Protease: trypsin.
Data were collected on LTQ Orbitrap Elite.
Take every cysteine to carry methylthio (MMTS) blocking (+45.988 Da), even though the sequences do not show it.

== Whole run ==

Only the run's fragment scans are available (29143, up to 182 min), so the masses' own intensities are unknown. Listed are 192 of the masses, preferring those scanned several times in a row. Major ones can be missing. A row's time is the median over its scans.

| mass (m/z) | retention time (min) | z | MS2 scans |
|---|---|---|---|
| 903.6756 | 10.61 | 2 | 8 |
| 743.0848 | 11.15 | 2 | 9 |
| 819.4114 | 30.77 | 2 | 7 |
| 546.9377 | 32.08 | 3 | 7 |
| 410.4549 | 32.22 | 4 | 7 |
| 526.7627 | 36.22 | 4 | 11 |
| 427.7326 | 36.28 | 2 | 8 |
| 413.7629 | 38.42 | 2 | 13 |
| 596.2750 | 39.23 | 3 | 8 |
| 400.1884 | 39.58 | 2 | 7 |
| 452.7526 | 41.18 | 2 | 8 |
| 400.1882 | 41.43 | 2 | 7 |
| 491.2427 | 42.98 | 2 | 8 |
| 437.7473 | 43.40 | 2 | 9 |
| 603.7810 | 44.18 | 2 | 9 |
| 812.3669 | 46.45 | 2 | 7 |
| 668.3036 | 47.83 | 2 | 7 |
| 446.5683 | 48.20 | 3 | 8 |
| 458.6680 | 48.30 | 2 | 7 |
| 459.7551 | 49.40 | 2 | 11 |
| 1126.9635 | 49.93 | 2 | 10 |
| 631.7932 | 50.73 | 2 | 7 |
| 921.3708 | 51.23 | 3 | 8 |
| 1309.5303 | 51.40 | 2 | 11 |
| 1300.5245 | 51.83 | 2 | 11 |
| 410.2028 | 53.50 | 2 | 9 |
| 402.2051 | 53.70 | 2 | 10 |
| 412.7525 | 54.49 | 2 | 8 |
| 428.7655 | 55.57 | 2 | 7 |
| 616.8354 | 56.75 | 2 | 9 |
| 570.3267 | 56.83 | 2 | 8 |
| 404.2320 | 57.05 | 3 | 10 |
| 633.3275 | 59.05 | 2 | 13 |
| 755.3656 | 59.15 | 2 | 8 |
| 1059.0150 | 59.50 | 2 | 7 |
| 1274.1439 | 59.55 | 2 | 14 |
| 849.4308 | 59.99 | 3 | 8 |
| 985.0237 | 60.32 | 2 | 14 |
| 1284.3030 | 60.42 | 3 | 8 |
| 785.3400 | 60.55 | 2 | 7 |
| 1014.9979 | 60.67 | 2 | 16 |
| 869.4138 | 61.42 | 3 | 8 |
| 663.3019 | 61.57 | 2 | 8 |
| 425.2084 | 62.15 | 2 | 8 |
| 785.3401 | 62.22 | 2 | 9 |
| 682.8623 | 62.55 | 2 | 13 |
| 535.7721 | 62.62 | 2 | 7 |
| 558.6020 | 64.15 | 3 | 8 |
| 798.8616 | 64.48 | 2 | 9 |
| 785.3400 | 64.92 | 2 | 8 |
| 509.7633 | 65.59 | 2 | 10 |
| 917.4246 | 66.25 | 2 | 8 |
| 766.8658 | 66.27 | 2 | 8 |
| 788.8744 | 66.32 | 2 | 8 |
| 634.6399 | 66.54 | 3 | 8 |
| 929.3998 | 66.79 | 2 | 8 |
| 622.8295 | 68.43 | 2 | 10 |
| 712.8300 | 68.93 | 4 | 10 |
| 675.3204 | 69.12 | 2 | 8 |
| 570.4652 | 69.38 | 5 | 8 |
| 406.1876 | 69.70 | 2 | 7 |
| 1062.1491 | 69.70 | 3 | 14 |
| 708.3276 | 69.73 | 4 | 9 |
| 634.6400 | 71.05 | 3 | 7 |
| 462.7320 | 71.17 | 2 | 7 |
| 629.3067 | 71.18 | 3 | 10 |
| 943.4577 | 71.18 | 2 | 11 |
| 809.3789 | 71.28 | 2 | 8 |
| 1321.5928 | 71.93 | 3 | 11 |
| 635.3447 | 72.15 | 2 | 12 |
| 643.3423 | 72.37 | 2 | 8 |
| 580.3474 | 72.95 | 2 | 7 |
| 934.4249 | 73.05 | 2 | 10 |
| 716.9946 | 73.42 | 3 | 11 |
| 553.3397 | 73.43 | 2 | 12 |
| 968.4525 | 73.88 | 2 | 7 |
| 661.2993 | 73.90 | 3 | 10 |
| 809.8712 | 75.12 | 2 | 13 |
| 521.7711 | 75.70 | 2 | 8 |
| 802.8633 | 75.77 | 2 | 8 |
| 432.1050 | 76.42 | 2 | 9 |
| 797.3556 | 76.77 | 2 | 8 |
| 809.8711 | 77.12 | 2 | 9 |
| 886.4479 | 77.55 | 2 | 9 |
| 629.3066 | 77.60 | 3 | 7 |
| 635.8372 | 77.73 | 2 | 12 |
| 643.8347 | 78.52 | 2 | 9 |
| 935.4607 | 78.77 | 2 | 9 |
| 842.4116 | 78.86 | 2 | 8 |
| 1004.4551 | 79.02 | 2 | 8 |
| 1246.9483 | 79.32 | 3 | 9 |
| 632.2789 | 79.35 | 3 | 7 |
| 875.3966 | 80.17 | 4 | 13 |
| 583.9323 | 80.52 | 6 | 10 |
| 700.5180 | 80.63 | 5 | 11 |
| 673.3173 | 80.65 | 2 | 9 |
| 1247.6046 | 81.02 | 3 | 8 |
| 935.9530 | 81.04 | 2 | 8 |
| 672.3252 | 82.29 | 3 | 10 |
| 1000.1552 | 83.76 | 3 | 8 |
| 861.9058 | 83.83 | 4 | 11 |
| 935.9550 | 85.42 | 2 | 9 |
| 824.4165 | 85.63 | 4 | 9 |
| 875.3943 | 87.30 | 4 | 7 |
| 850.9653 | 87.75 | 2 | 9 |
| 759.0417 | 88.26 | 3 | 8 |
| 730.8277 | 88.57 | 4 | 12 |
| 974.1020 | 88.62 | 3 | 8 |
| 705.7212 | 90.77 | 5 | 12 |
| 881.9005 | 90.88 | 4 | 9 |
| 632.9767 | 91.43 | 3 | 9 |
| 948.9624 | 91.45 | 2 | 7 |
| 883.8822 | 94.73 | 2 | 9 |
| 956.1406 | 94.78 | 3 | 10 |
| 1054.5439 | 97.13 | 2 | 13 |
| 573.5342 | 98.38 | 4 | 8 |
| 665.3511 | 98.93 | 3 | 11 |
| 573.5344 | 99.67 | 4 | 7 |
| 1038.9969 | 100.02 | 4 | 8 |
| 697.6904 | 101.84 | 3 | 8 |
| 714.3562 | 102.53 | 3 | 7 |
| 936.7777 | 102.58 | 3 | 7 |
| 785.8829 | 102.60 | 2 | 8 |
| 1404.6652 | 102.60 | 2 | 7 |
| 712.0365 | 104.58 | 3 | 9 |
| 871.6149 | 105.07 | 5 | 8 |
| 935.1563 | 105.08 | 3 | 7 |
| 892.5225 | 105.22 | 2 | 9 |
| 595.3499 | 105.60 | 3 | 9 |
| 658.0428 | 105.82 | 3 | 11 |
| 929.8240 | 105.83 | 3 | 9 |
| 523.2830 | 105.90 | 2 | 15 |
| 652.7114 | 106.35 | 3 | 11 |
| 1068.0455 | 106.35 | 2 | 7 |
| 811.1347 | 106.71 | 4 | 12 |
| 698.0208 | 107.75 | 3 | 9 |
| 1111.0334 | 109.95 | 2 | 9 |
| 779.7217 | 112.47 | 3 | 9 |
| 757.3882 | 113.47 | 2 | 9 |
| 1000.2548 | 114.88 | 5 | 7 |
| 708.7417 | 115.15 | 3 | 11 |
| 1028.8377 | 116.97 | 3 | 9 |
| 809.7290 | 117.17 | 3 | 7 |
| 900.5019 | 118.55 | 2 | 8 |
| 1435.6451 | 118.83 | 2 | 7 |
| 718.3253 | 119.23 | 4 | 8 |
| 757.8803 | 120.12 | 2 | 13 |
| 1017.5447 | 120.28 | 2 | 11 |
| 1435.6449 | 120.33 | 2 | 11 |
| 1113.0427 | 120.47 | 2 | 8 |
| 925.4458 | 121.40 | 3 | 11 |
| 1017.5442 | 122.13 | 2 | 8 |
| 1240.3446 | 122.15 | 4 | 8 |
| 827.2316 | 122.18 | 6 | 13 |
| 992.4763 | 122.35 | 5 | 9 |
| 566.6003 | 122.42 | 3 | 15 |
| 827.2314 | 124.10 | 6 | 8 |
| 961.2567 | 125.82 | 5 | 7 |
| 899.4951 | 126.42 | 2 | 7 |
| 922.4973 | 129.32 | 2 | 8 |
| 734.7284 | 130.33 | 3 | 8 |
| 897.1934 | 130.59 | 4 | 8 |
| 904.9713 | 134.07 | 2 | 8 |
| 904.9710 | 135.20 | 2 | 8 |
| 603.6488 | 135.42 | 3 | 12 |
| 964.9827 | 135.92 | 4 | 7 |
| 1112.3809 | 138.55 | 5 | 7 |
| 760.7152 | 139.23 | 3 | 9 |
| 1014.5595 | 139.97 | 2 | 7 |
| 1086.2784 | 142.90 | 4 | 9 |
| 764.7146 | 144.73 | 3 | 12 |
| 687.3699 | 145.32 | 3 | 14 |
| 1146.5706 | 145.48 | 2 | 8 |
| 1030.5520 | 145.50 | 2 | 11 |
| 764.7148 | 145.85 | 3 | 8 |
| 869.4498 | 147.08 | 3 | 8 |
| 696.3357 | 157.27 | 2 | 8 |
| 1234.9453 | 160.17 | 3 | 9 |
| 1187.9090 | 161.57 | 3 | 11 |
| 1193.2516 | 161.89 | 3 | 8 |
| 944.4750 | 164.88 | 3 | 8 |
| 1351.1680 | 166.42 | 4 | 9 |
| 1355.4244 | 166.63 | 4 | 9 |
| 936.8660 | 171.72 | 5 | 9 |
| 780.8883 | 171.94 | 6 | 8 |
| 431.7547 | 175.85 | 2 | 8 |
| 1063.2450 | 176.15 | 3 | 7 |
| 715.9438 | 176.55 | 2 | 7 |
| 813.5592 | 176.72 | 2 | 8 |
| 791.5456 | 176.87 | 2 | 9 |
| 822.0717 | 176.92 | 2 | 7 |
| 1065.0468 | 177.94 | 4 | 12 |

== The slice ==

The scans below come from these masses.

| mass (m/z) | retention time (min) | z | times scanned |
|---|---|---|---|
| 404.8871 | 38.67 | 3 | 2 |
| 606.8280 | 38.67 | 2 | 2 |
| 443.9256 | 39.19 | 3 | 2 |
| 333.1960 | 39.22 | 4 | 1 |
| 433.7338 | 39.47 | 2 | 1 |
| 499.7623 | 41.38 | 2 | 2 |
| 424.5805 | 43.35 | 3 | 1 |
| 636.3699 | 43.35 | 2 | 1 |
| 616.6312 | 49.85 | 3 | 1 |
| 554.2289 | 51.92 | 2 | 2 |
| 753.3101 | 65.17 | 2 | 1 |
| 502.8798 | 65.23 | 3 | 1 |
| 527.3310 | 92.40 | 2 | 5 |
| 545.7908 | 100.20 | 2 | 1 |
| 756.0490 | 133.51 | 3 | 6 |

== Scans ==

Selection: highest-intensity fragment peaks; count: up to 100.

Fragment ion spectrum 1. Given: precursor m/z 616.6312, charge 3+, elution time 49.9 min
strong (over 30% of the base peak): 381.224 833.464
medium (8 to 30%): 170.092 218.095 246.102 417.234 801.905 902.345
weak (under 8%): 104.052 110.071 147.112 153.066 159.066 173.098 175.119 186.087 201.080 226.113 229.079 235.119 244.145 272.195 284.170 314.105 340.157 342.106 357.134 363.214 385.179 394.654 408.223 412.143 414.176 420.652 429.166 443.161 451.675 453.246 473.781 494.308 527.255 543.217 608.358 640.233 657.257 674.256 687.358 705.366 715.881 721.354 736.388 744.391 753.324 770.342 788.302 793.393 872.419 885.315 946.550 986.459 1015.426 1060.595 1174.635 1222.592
Annotated peaks: -
Candidates, best first: unknown

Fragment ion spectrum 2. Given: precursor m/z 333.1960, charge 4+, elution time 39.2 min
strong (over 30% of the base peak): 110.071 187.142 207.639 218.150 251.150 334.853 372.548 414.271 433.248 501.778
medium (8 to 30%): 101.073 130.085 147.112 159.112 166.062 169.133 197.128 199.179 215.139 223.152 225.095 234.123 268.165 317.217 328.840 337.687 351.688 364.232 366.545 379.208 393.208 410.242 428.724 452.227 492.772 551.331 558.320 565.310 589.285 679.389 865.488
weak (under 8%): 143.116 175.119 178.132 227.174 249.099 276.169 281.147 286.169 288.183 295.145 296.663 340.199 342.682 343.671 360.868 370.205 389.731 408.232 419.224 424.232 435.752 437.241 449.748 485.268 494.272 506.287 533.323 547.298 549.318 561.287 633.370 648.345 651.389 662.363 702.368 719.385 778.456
Annotated peaks: 110.07 immonium H, 130.09 y(1)-NH3, 147.11 y(1), 159.11 y(3)++, 187.14 a(2), 197.13 b(2)-H2O, 199.18 int(IL-CO), 207.64 y(4)++, 215.14 b(2), 227.17 int(IL), 251.15 int(LH), 268.17 int(PAV), 276.17 y(5)++, 317.22 y(3), 334.85 y(9)+++, 340.20 y(6)++, 364.23 int(ILH), 372.55 y(10)+++, 389.73 y(7)++, 410.24 y(11)+++, 414.27 y(4), 433.25 y(8)++, 449.75 b(8)-H2O++, 452.23 int(HSVQ), 492.77 y(9)-H2O++, 501.78 y(9)++, 549.32 y(10)-H2O++, 551.33 y(5), 558.32 y(10)++, 633.37 b(6)-H2O, 662.36 y(6)-NH3, 679.39 y(6), 778.46 y(7), 865.49 y(8)
Candidates, best first:
  TILHSVQHPAVK: 0.99

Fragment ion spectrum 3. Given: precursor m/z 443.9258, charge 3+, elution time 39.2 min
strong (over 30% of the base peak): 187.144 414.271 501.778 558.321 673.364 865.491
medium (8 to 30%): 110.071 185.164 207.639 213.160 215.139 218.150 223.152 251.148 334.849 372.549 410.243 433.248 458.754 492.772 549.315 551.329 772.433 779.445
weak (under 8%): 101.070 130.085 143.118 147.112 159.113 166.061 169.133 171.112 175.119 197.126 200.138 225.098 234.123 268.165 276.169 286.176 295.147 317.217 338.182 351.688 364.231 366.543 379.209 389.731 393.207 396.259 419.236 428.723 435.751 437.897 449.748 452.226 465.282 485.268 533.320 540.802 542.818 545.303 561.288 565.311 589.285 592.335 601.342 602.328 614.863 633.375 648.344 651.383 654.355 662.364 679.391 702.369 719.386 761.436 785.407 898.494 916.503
Same neutral mass as scan 2, in a different charge state and at about the same time. Recurring here: that scan's y(6), y(7)++, y(8), y(8)++, y(9)++, y(10)++, y(10)+++ and y(11)+++.
Annotated peaks: 101.07 immonium Q, 110.07 immonium H, 130.09 y(1)-NH3, 143.12 int(AV-CO), 147.11 y(1), 159.11 y(3)++, 171.11 int(AV), 187.14 a(2), 197.13 b(2)-H2O, 207.64 y(4)++, 215.14 b(2), 225.10 int(HS), 251.15 int(LH), 268.17 int(PAV), 276.17 y(5)++, 317.22 y(3), 338.18 int(LHS), 372.55 y(10)+++, 389.73 y(7)++, 396.26 y(4)-H2O, 410.24 y(11)+++, 414.27 y(4), 433.25 y(8)++, 449.75 b(8)-H2O++, 452.23 int(HSVQ), 458.75 b(8)++, 465.28 b(4), 492.77 y(9)-H2O++, 501.78 y(9)++, 549.32 y(10)-H2O++, 551.33 y(5), 558.32 y(10)++, 592.34 b(11)++, 614.86 y(11)++, 633.38 b(6)-H2O, 651.38 b(6), 662.36 y(6)-NH3, 679.39 y(6), 761.44 b(7)-H2O, 779.45 b(7), 865.49 y(8), 898.49 b(8)-H2O, 916.50 b(8)
Candidates, best first:
  TILHSVQHPAVK: 0.95

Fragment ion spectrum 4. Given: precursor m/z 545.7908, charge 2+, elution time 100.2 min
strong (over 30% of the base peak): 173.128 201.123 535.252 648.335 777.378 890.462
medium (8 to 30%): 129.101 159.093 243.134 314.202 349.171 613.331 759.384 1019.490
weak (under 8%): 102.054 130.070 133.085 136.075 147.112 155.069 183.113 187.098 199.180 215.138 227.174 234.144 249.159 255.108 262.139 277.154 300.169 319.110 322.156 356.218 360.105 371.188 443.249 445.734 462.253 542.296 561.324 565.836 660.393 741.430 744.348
Annotated peaks: 102.05 immonium E, 129.10 y(1)-H2O, 147.11 y(1), 159.09 immonium W, 215.14 b(2), 262.14 y(2), 349.17 y(3), 443.25 b(4), 535.25 y(4), 648.34 y(5), 777.38 y(6)
Candidates, best first:
  TLVEIWSDK: 0.99

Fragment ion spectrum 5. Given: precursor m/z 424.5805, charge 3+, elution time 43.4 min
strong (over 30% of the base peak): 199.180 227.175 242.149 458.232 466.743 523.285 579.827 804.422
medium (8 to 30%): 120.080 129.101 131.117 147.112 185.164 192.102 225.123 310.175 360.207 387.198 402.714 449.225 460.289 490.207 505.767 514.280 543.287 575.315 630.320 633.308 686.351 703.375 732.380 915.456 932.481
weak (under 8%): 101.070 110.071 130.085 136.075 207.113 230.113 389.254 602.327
Annotated peaks: 101.07 immonium Q, 129.10 y(1)-H2O, 130.09 y(1)-NH3, 147.11 y(1), 199.18 a(2), 227.18 b(2), 230.11 int(QT), 242.15 int(LQ), 389.25 y(3), 402.71 y(7)++, 458.23 y(8)-NH3++, 460.29 y(4), 466.74 y(8)++, 514.28 y(9)-H2O++, 523.29 y(9)++, 575.32 y(5), 579.83 y(10)++, 686.35 y(6)-NH3, 703.38 y(6), 804.42 y(7), 915.46 y(8)-NH3, 932.48 y(8)
Candidates, best first:
  LLLQTQDANKK: 0.99

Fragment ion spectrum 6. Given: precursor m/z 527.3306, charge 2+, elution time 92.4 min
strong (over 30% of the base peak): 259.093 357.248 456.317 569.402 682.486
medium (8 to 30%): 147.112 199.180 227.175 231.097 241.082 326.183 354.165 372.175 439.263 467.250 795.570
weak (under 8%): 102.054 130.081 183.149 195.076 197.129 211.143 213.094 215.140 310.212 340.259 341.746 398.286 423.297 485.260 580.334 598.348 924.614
Annotated peaks: 102.05 a(1), 147.11 y(1), 183.15 int(PL-CO), 197.13 int(VP), 199.18 int(II-CO), 211.14 int(PL), 227.18 int(II), 231.10 a(2), 241.08 b(2)-H2O, 259.09 b(2), 310.21 int(LVP), 340.26 int(IIL), 341.75 y(6)++, 354.17 b(3)-H2O, 357.25 y(3), 372.18 b(3), 398.29 y(7)++, 423.30 int(ILVP), 456.32 y(4), 467.25 b(4)-H2O, 485.26 b(4), 569.40 y(5), 580.33 b(5)-H2O, 598.35 b(5), 682.49 y(6), 795.57 y(7), 924.61 y(8)
Candidates, best first:
  EEIILVPLK: 0.50
  EEIILVPIK: 0.50
The sequence fits with Ile and with Leu.

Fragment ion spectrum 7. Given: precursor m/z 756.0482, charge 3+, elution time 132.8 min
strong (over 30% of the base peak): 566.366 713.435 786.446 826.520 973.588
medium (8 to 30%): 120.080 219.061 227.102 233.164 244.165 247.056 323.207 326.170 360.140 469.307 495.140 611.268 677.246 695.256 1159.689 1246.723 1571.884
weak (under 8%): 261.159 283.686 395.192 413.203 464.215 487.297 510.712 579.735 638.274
Annotated peaks: -
Candidates, best first: no reliable match

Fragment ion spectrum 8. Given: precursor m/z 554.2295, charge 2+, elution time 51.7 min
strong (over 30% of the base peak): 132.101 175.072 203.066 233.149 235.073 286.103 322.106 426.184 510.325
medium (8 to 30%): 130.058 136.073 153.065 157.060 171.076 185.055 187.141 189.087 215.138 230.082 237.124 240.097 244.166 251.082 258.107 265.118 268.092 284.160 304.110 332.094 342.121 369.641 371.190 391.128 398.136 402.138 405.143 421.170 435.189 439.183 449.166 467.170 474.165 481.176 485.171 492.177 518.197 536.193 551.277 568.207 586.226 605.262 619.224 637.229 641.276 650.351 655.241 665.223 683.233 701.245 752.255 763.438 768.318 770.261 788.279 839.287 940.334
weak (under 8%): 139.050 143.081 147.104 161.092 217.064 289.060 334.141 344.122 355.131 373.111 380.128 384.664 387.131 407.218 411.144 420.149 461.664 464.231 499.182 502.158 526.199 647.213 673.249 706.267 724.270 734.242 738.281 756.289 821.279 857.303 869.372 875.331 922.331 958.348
Annotated peaks: 132.10 y(1), 136.07 immonium Y, 175.07 a(2), 185.06 b(2)-H2O, 203.07 b(2), 215.14 y(2)-H2O, 233.15 y(2), 286.10 b(3)-H2O, 304.11 b(3), 322.11 int(SM[Oxidation]S), 380.13 int(YSM[Oxidation]-H2O), 398.14 int(YSM[Oxidation]), 407.22 y(4), 439.18 a(4), 449.17 b(4)-H2O, 467.17 b(4), 485.17 int(YSM[Oxidation]S), 499.18 int(TYSM[Oxidation]), 536.19 b(5)-H2O, 641.28 y(6), 673.25 a(6), 683.23 b(6)-H2O, 701.25 b(6), 770.26 b(7)-H2O, 788.28 b(7), 857.30 b(8)-H2O, 958.35 b(9)-H2O
Candidates, best first:
  DSTYSM[Oxidation]SSTL: 0.99

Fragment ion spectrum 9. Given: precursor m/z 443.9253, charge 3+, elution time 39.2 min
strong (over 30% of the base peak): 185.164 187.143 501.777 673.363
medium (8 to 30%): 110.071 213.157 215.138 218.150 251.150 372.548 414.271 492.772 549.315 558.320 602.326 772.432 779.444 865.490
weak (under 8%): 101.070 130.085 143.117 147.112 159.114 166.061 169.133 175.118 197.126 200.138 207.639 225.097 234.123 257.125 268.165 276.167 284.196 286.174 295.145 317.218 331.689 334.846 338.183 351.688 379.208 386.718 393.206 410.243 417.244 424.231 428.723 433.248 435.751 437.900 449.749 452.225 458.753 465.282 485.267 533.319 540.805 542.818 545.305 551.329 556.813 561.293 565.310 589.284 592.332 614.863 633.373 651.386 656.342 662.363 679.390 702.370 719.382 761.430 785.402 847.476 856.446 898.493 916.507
The same neutral mass as scan 2, in a different charge state and at about the same time. The peaks in common include scan 2's y(5)++, y(6), y(8), y(8)++, y(9)++, y(10)++, y(10)+++ and y(11)+++.
Annotated peaks: 101.07 immonium Q, 110.07 immonium H, 130.09 y(1)-NH3, 147.11 y(1), 159.11 y(3)++, 187.14 a(2), 197.13 b(2)-H2O, 207.64 y(4)++, 215.14 b(2), 225.10 int(HS), 251.15 int(LH), 268.17 int(PAV), 276.17 y(5)++, 317.22 y(3), 331.69 y(6)-NH3++, 338.18 int(LHS), 372.55 y(10)+++, 410.24 y(11)+++, 414.27 y(4), 433.25 y(8)++, 449.75 b(8)-H2O++, 452.23 int(HSVQ), 458.75 b(8)++, 465.28 b(4), 492.77 y(9)-H2O++, 501.78 y(9)++, 549.32 y(10)-H2O++, 551.33 y(5), 558.32 y(10)++, 592.33 b(11)++, 614.86 y(11)++, 633.37 b(6)-H2O, 651.39 b(6), 662.36 y(6)-NH3, 679.39 y(6), 761.43 b(7)-H2O, 779.44 b(7), 847.48 y(8)-H2O, 865.49 y(8), 898.49 b(8)-H2O, 916.51 b(8)
Candidates, best first:
  TILHSVQHPAVK: 0.85
  TILHSVQHPVAK: 0.10
These differ by one swap of neighbours.

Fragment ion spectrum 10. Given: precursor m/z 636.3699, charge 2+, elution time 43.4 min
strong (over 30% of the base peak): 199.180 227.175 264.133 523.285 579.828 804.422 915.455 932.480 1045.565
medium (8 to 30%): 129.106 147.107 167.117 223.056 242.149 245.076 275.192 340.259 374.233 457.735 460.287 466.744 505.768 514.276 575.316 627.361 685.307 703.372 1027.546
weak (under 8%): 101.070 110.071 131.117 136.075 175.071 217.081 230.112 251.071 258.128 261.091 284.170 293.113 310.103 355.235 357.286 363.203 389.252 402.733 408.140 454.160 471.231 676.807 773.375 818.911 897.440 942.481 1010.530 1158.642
Same neutral mass as scan 5, at another charge and at about the same time. Shared peaks include scan 5's y(4), y(5), y(6), y(7), y(8), y(8)++, y(9)++ and y(10)++.
Annotated peaks: 101.07 immonium Q, 199.18 a(2), 227.18 b(2), 230.11 int(QT), 242.15 int(LQ), 340.26 b(3), 355.24 int(LLQ), 389.25 y(3), 457.74 y(8)-H2O++, 460.29 y(4), 466.74 y(8)++, 514.28 y(9)-H2O++, 523.29 y(9)++, 575.32 y(5), 579.83 y(10)++, 627.36 parent-H2O++, 703.37 y(6), 804.42 y(7), 915.46 y(8)-NH3, 932.48 y(8), 1027.55 y(9)-H2O, 1045.57 y(9), 1158.64 y(10)
Candidates, best first:
  LLLQTQDANKK: 0.99

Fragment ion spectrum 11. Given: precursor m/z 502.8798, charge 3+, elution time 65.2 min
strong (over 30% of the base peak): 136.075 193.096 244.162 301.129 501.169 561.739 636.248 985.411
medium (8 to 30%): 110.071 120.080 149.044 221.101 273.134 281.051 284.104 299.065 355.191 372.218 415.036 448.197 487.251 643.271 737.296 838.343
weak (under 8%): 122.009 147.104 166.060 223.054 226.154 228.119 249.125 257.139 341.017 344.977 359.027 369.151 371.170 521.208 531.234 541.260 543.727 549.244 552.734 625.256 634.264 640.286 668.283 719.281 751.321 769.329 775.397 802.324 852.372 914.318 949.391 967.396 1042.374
Annotated peaks: 110.07 immonium H, 120.08 immonium F, 136.08 immonium Y, 193.10 a(2), 226.15 y(2)-H2O, 244.16 y(2), 249.13 int(FT), 273.13 int(YH-CO), 301.13 int(YH), 369.15 y(6)++, 448.20 int(YHF), 487.25 y(4), 549.24 int(YHFT), 552.73 y(9)-H2O++, 561.74 y(9)++, 634.26 y(10)-H2O++, 636.25 y(5), 640.29 a(5), 643.27 y(10)++, 668.28 b(5), 719.28 y(6)-H2O, 737.30 y(6), 751.32 b(6)-H2O, 769.33 b(6), 838.34 y(7), 852.37 b(7)-H2O, 967.40 y(8)-H2O, 985.41 y(8)
Candidates, best first:
  GYYHFTTCDQPK via the M+1 peak: 0.99

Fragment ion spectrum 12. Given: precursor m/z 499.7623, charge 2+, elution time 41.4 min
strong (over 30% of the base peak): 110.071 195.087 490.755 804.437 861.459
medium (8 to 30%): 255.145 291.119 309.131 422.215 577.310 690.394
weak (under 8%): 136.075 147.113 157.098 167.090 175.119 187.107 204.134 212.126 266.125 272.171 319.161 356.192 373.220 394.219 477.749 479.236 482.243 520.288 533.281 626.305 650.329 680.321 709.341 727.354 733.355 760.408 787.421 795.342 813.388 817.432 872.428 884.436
Annotated peaks: 110.07 immonium H, 175.12 y(1), 195.09 b(2), 255.15 y(2)-NH3, 272.17 y(2), 291.12 b(3)-H2O, 309.13 b(3), 356.19 y(3)-NH3, 373.22 y(3), 394.22 a(4), 422.22 b(4), 479.24 b(5), 490.76 parent-H2O++, 520.29 y(4), 577.31 y(5), 626.31 b(6), 690.39 y(6), 709.34 b(7)-H2O, 727.35 b(7), 804.44 y(7), 861.46 y(8)
Candidates, best first:
  HGNLGFTPR: 0.99

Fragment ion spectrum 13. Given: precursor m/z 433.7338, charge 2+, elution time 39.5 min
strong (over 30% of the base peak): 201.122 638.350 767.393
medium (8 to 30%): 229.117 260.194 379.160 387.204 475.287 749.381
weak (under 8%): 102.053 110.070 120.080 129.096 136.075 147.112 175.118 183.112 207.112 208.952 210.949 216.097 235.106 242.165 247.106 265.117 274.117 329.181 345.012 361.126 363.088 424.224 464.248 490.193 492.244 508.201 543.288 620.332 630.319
Annotated peaks: 136.08 immonium Y, 147.11 y(1), 201.12 a(2), 216.10 int(SQ), 229.12 b(2), 260.19 y(2), 329.18 int(SQL), 379.16 int(YSQ), 475.29 y(4), 492.24 int(YSQL), 508.20 int(EYSQ), 620.33 y(5)-H2O, 638.35 y(5), 749.38 y(6)-H2O, 767.39 y(6)
Candidates, best first:
  VEYSQLK: 0.99

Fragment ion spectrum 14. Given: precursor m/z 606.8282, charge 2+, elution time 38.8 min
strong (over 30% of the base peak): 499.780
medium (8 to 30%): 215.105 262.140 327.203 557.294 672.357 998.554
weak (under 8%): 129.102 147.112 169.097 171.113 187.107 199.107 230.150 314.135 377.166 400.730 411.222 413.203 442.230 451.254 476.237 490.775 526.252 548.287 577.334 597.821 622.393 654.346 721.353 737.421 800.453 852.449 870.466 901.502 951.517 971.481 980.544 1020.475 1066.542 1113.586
Annotated peaks: 129.10 y(1)-H2O, 147.11 y(1), 171.11 int(PT-CO), 187.11 a(2), 199.11 int(PT), 215.11 b(2), 230.15 int(TK), 262.14 y(2), 314.14 int(DPT), 327.20 int(PTK), 377.17 y(3), 400.73 y(7)++, 411.22 int(PVVD), 413.20 b(4), 442.23 int(DPTK), 451.25 y(8)++, 476.24 y(4), 490.78 y(9)-H2O++, 499.78 y(9)++, 526.25 int(PVVDD), 548.29 y(10)-H2O++, 557.29 y(10)++, 597.82 parent-H2O++, 622.39 int(PTKPVV), 654.35 y(6)-H2O, 672.36 y(6), 737.42 b(7), 800.45 y(7), 901.50 y(8), 951.52 b(9), 980.54 y(9)-H2O, 998.55 y(9), 1066.54 b(10), 1113.59 y(10)
Candidates, best first:
  VDPTKPVVDDK: 0.99

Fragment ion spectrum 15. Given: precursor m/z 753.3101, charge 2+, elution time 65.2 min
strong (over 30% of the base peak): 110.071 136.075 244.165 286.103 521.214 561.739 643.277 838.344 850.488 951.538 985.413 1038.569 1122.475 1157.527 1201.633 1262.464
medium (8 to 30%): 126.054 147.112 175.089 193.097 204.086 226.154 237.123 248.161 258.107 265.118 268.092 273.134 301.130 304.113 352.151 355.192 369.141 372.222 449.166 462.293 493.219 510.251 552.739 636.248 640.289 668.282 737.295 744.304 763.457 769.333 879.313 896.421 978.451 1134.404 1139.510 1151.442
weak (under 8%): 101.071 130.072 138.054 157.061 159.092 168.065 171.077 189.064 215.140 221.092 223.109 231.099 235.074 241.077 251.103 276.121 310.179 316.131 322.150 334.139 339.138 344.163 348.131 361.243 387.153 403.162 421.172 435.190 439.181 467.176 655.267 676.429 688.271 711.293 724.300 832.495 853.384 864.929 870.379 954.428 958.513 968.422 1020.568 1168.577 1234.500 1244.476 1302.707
Annotated peaks: 101.07 immonium Q, 110.07 immonium H, 136.08 immonium Y, 147.11 y(1), 193.10 a(2), 221.09 b(2), 226.15 y(2)-H2O, 244.17 y(2), 273.13 int(YH-CO), 301.13 int(YH), 372.22 y(3), 493.22 a(4), 521.21 b(4), 552.74 y(9)-H2O++, 561.74 y(9)++, 636.25 y(5), 640.29 a(5), 643.28 y(10)++, 668.28 b(5), 737.30 y(6), 744.30 parent-H2O++, 769.33 b(6), 838.34 y(7), 870.38 b(7), 985.41 y(8), 1122.48 y(9), 1134.40 b(9), 1262.46 b(10)
Candidates, best first:
  GYYHFTTCDQPK: 0.99

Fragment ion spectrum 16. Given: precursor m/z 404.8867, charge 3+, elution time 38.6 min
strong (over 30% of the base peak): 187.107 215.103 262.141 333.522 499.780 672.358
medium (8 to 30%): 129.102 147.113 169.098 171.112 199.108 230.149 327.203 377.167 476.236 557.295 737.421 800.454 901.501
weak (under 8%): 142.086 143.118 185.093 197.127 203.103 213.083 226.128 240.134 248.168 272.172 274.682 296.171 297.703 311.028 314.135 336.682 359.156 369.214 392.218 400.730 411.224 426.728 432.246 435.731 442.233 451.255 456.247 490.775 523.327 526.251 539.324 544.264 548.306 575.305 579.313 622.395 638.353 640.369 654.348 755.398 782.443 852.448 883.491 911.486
Same neutral mass as scan 14, in a different charge state and at about the same time. Shared peaks include that scan's y(4), y(6), y(7), y(7)++, y(8), y(8)++, y(9)++ and y(10)++.
Annotated peaks: 129.10 y(1)-H2O, 147.11 y(1), 171.11 int(PT-CO), 187.11 a(2), 197.13 int(PV), 199.11 int(PT), 215.10 b(2), 230.15 int(TK), 262.14 y(2), 314.14 int(DPT), 327.20 int(PTK), 333.52 y(9)+++, 336.68 y(6)++, 359.16 y(3)-H2O, 369.21 b(7)++, 377.17 y(3), 392.22 y(7)-NH3++, 400.73 y(7)++, 411.22 int(PVVD), 442.23 int(DPTK), 451.26 y(8)++, 476.24 y(4), 490.78 y(9)-H2O++, 499.78 y(9)++, 523.33 int(PTKPV), 526.25 int(PVVDD), 557.30 y(10)++, 575.31 y(5), 622.40 int(PTKPVV), 638.35 b(6), 654.35 y(6)-H2O, 672.36 y(6), 737.42 b(7), 782.44 y(7)-H2O, 800.45 y(7), 883.49 y(8)-H2O, 901.50 y(8)
Candidates, best first:
  VDPTKPVVDDK: 0.99

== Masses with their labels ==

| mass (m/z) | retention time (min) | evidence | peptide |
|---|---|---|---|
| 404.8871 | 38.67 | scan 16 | VDPTKPVVDDK |
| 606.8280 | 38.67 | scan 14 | VDPTKPVVDDK |
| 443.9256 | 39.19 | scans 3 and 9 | TILHSVQHPAVK |
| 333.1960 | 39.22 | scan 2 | TILHSVQHPAVK |
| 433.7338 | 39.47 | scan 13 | VEYSQLK |
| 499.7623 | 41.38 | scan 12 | HGNLGFTPR |
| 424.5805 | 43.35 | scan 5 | LLLQTQDANKK |
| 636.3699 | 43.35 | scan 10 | LLLQTQDANKK |
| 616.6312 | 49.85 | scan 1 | unknown |
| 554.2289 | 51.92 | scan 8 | DSTYSM[Oxidation]SSTL |
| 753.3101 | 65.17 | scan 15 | GYYHFTTCDQPK |
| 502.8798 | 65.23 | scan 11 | GYYHFTTCDQPK via the M+1 peak |
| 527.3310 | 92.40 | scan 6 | EEIILVPLK (I or L uncertain) |
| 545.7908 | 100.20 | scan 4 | TLVEIWSDK |
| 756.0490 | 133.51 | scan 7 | unknown |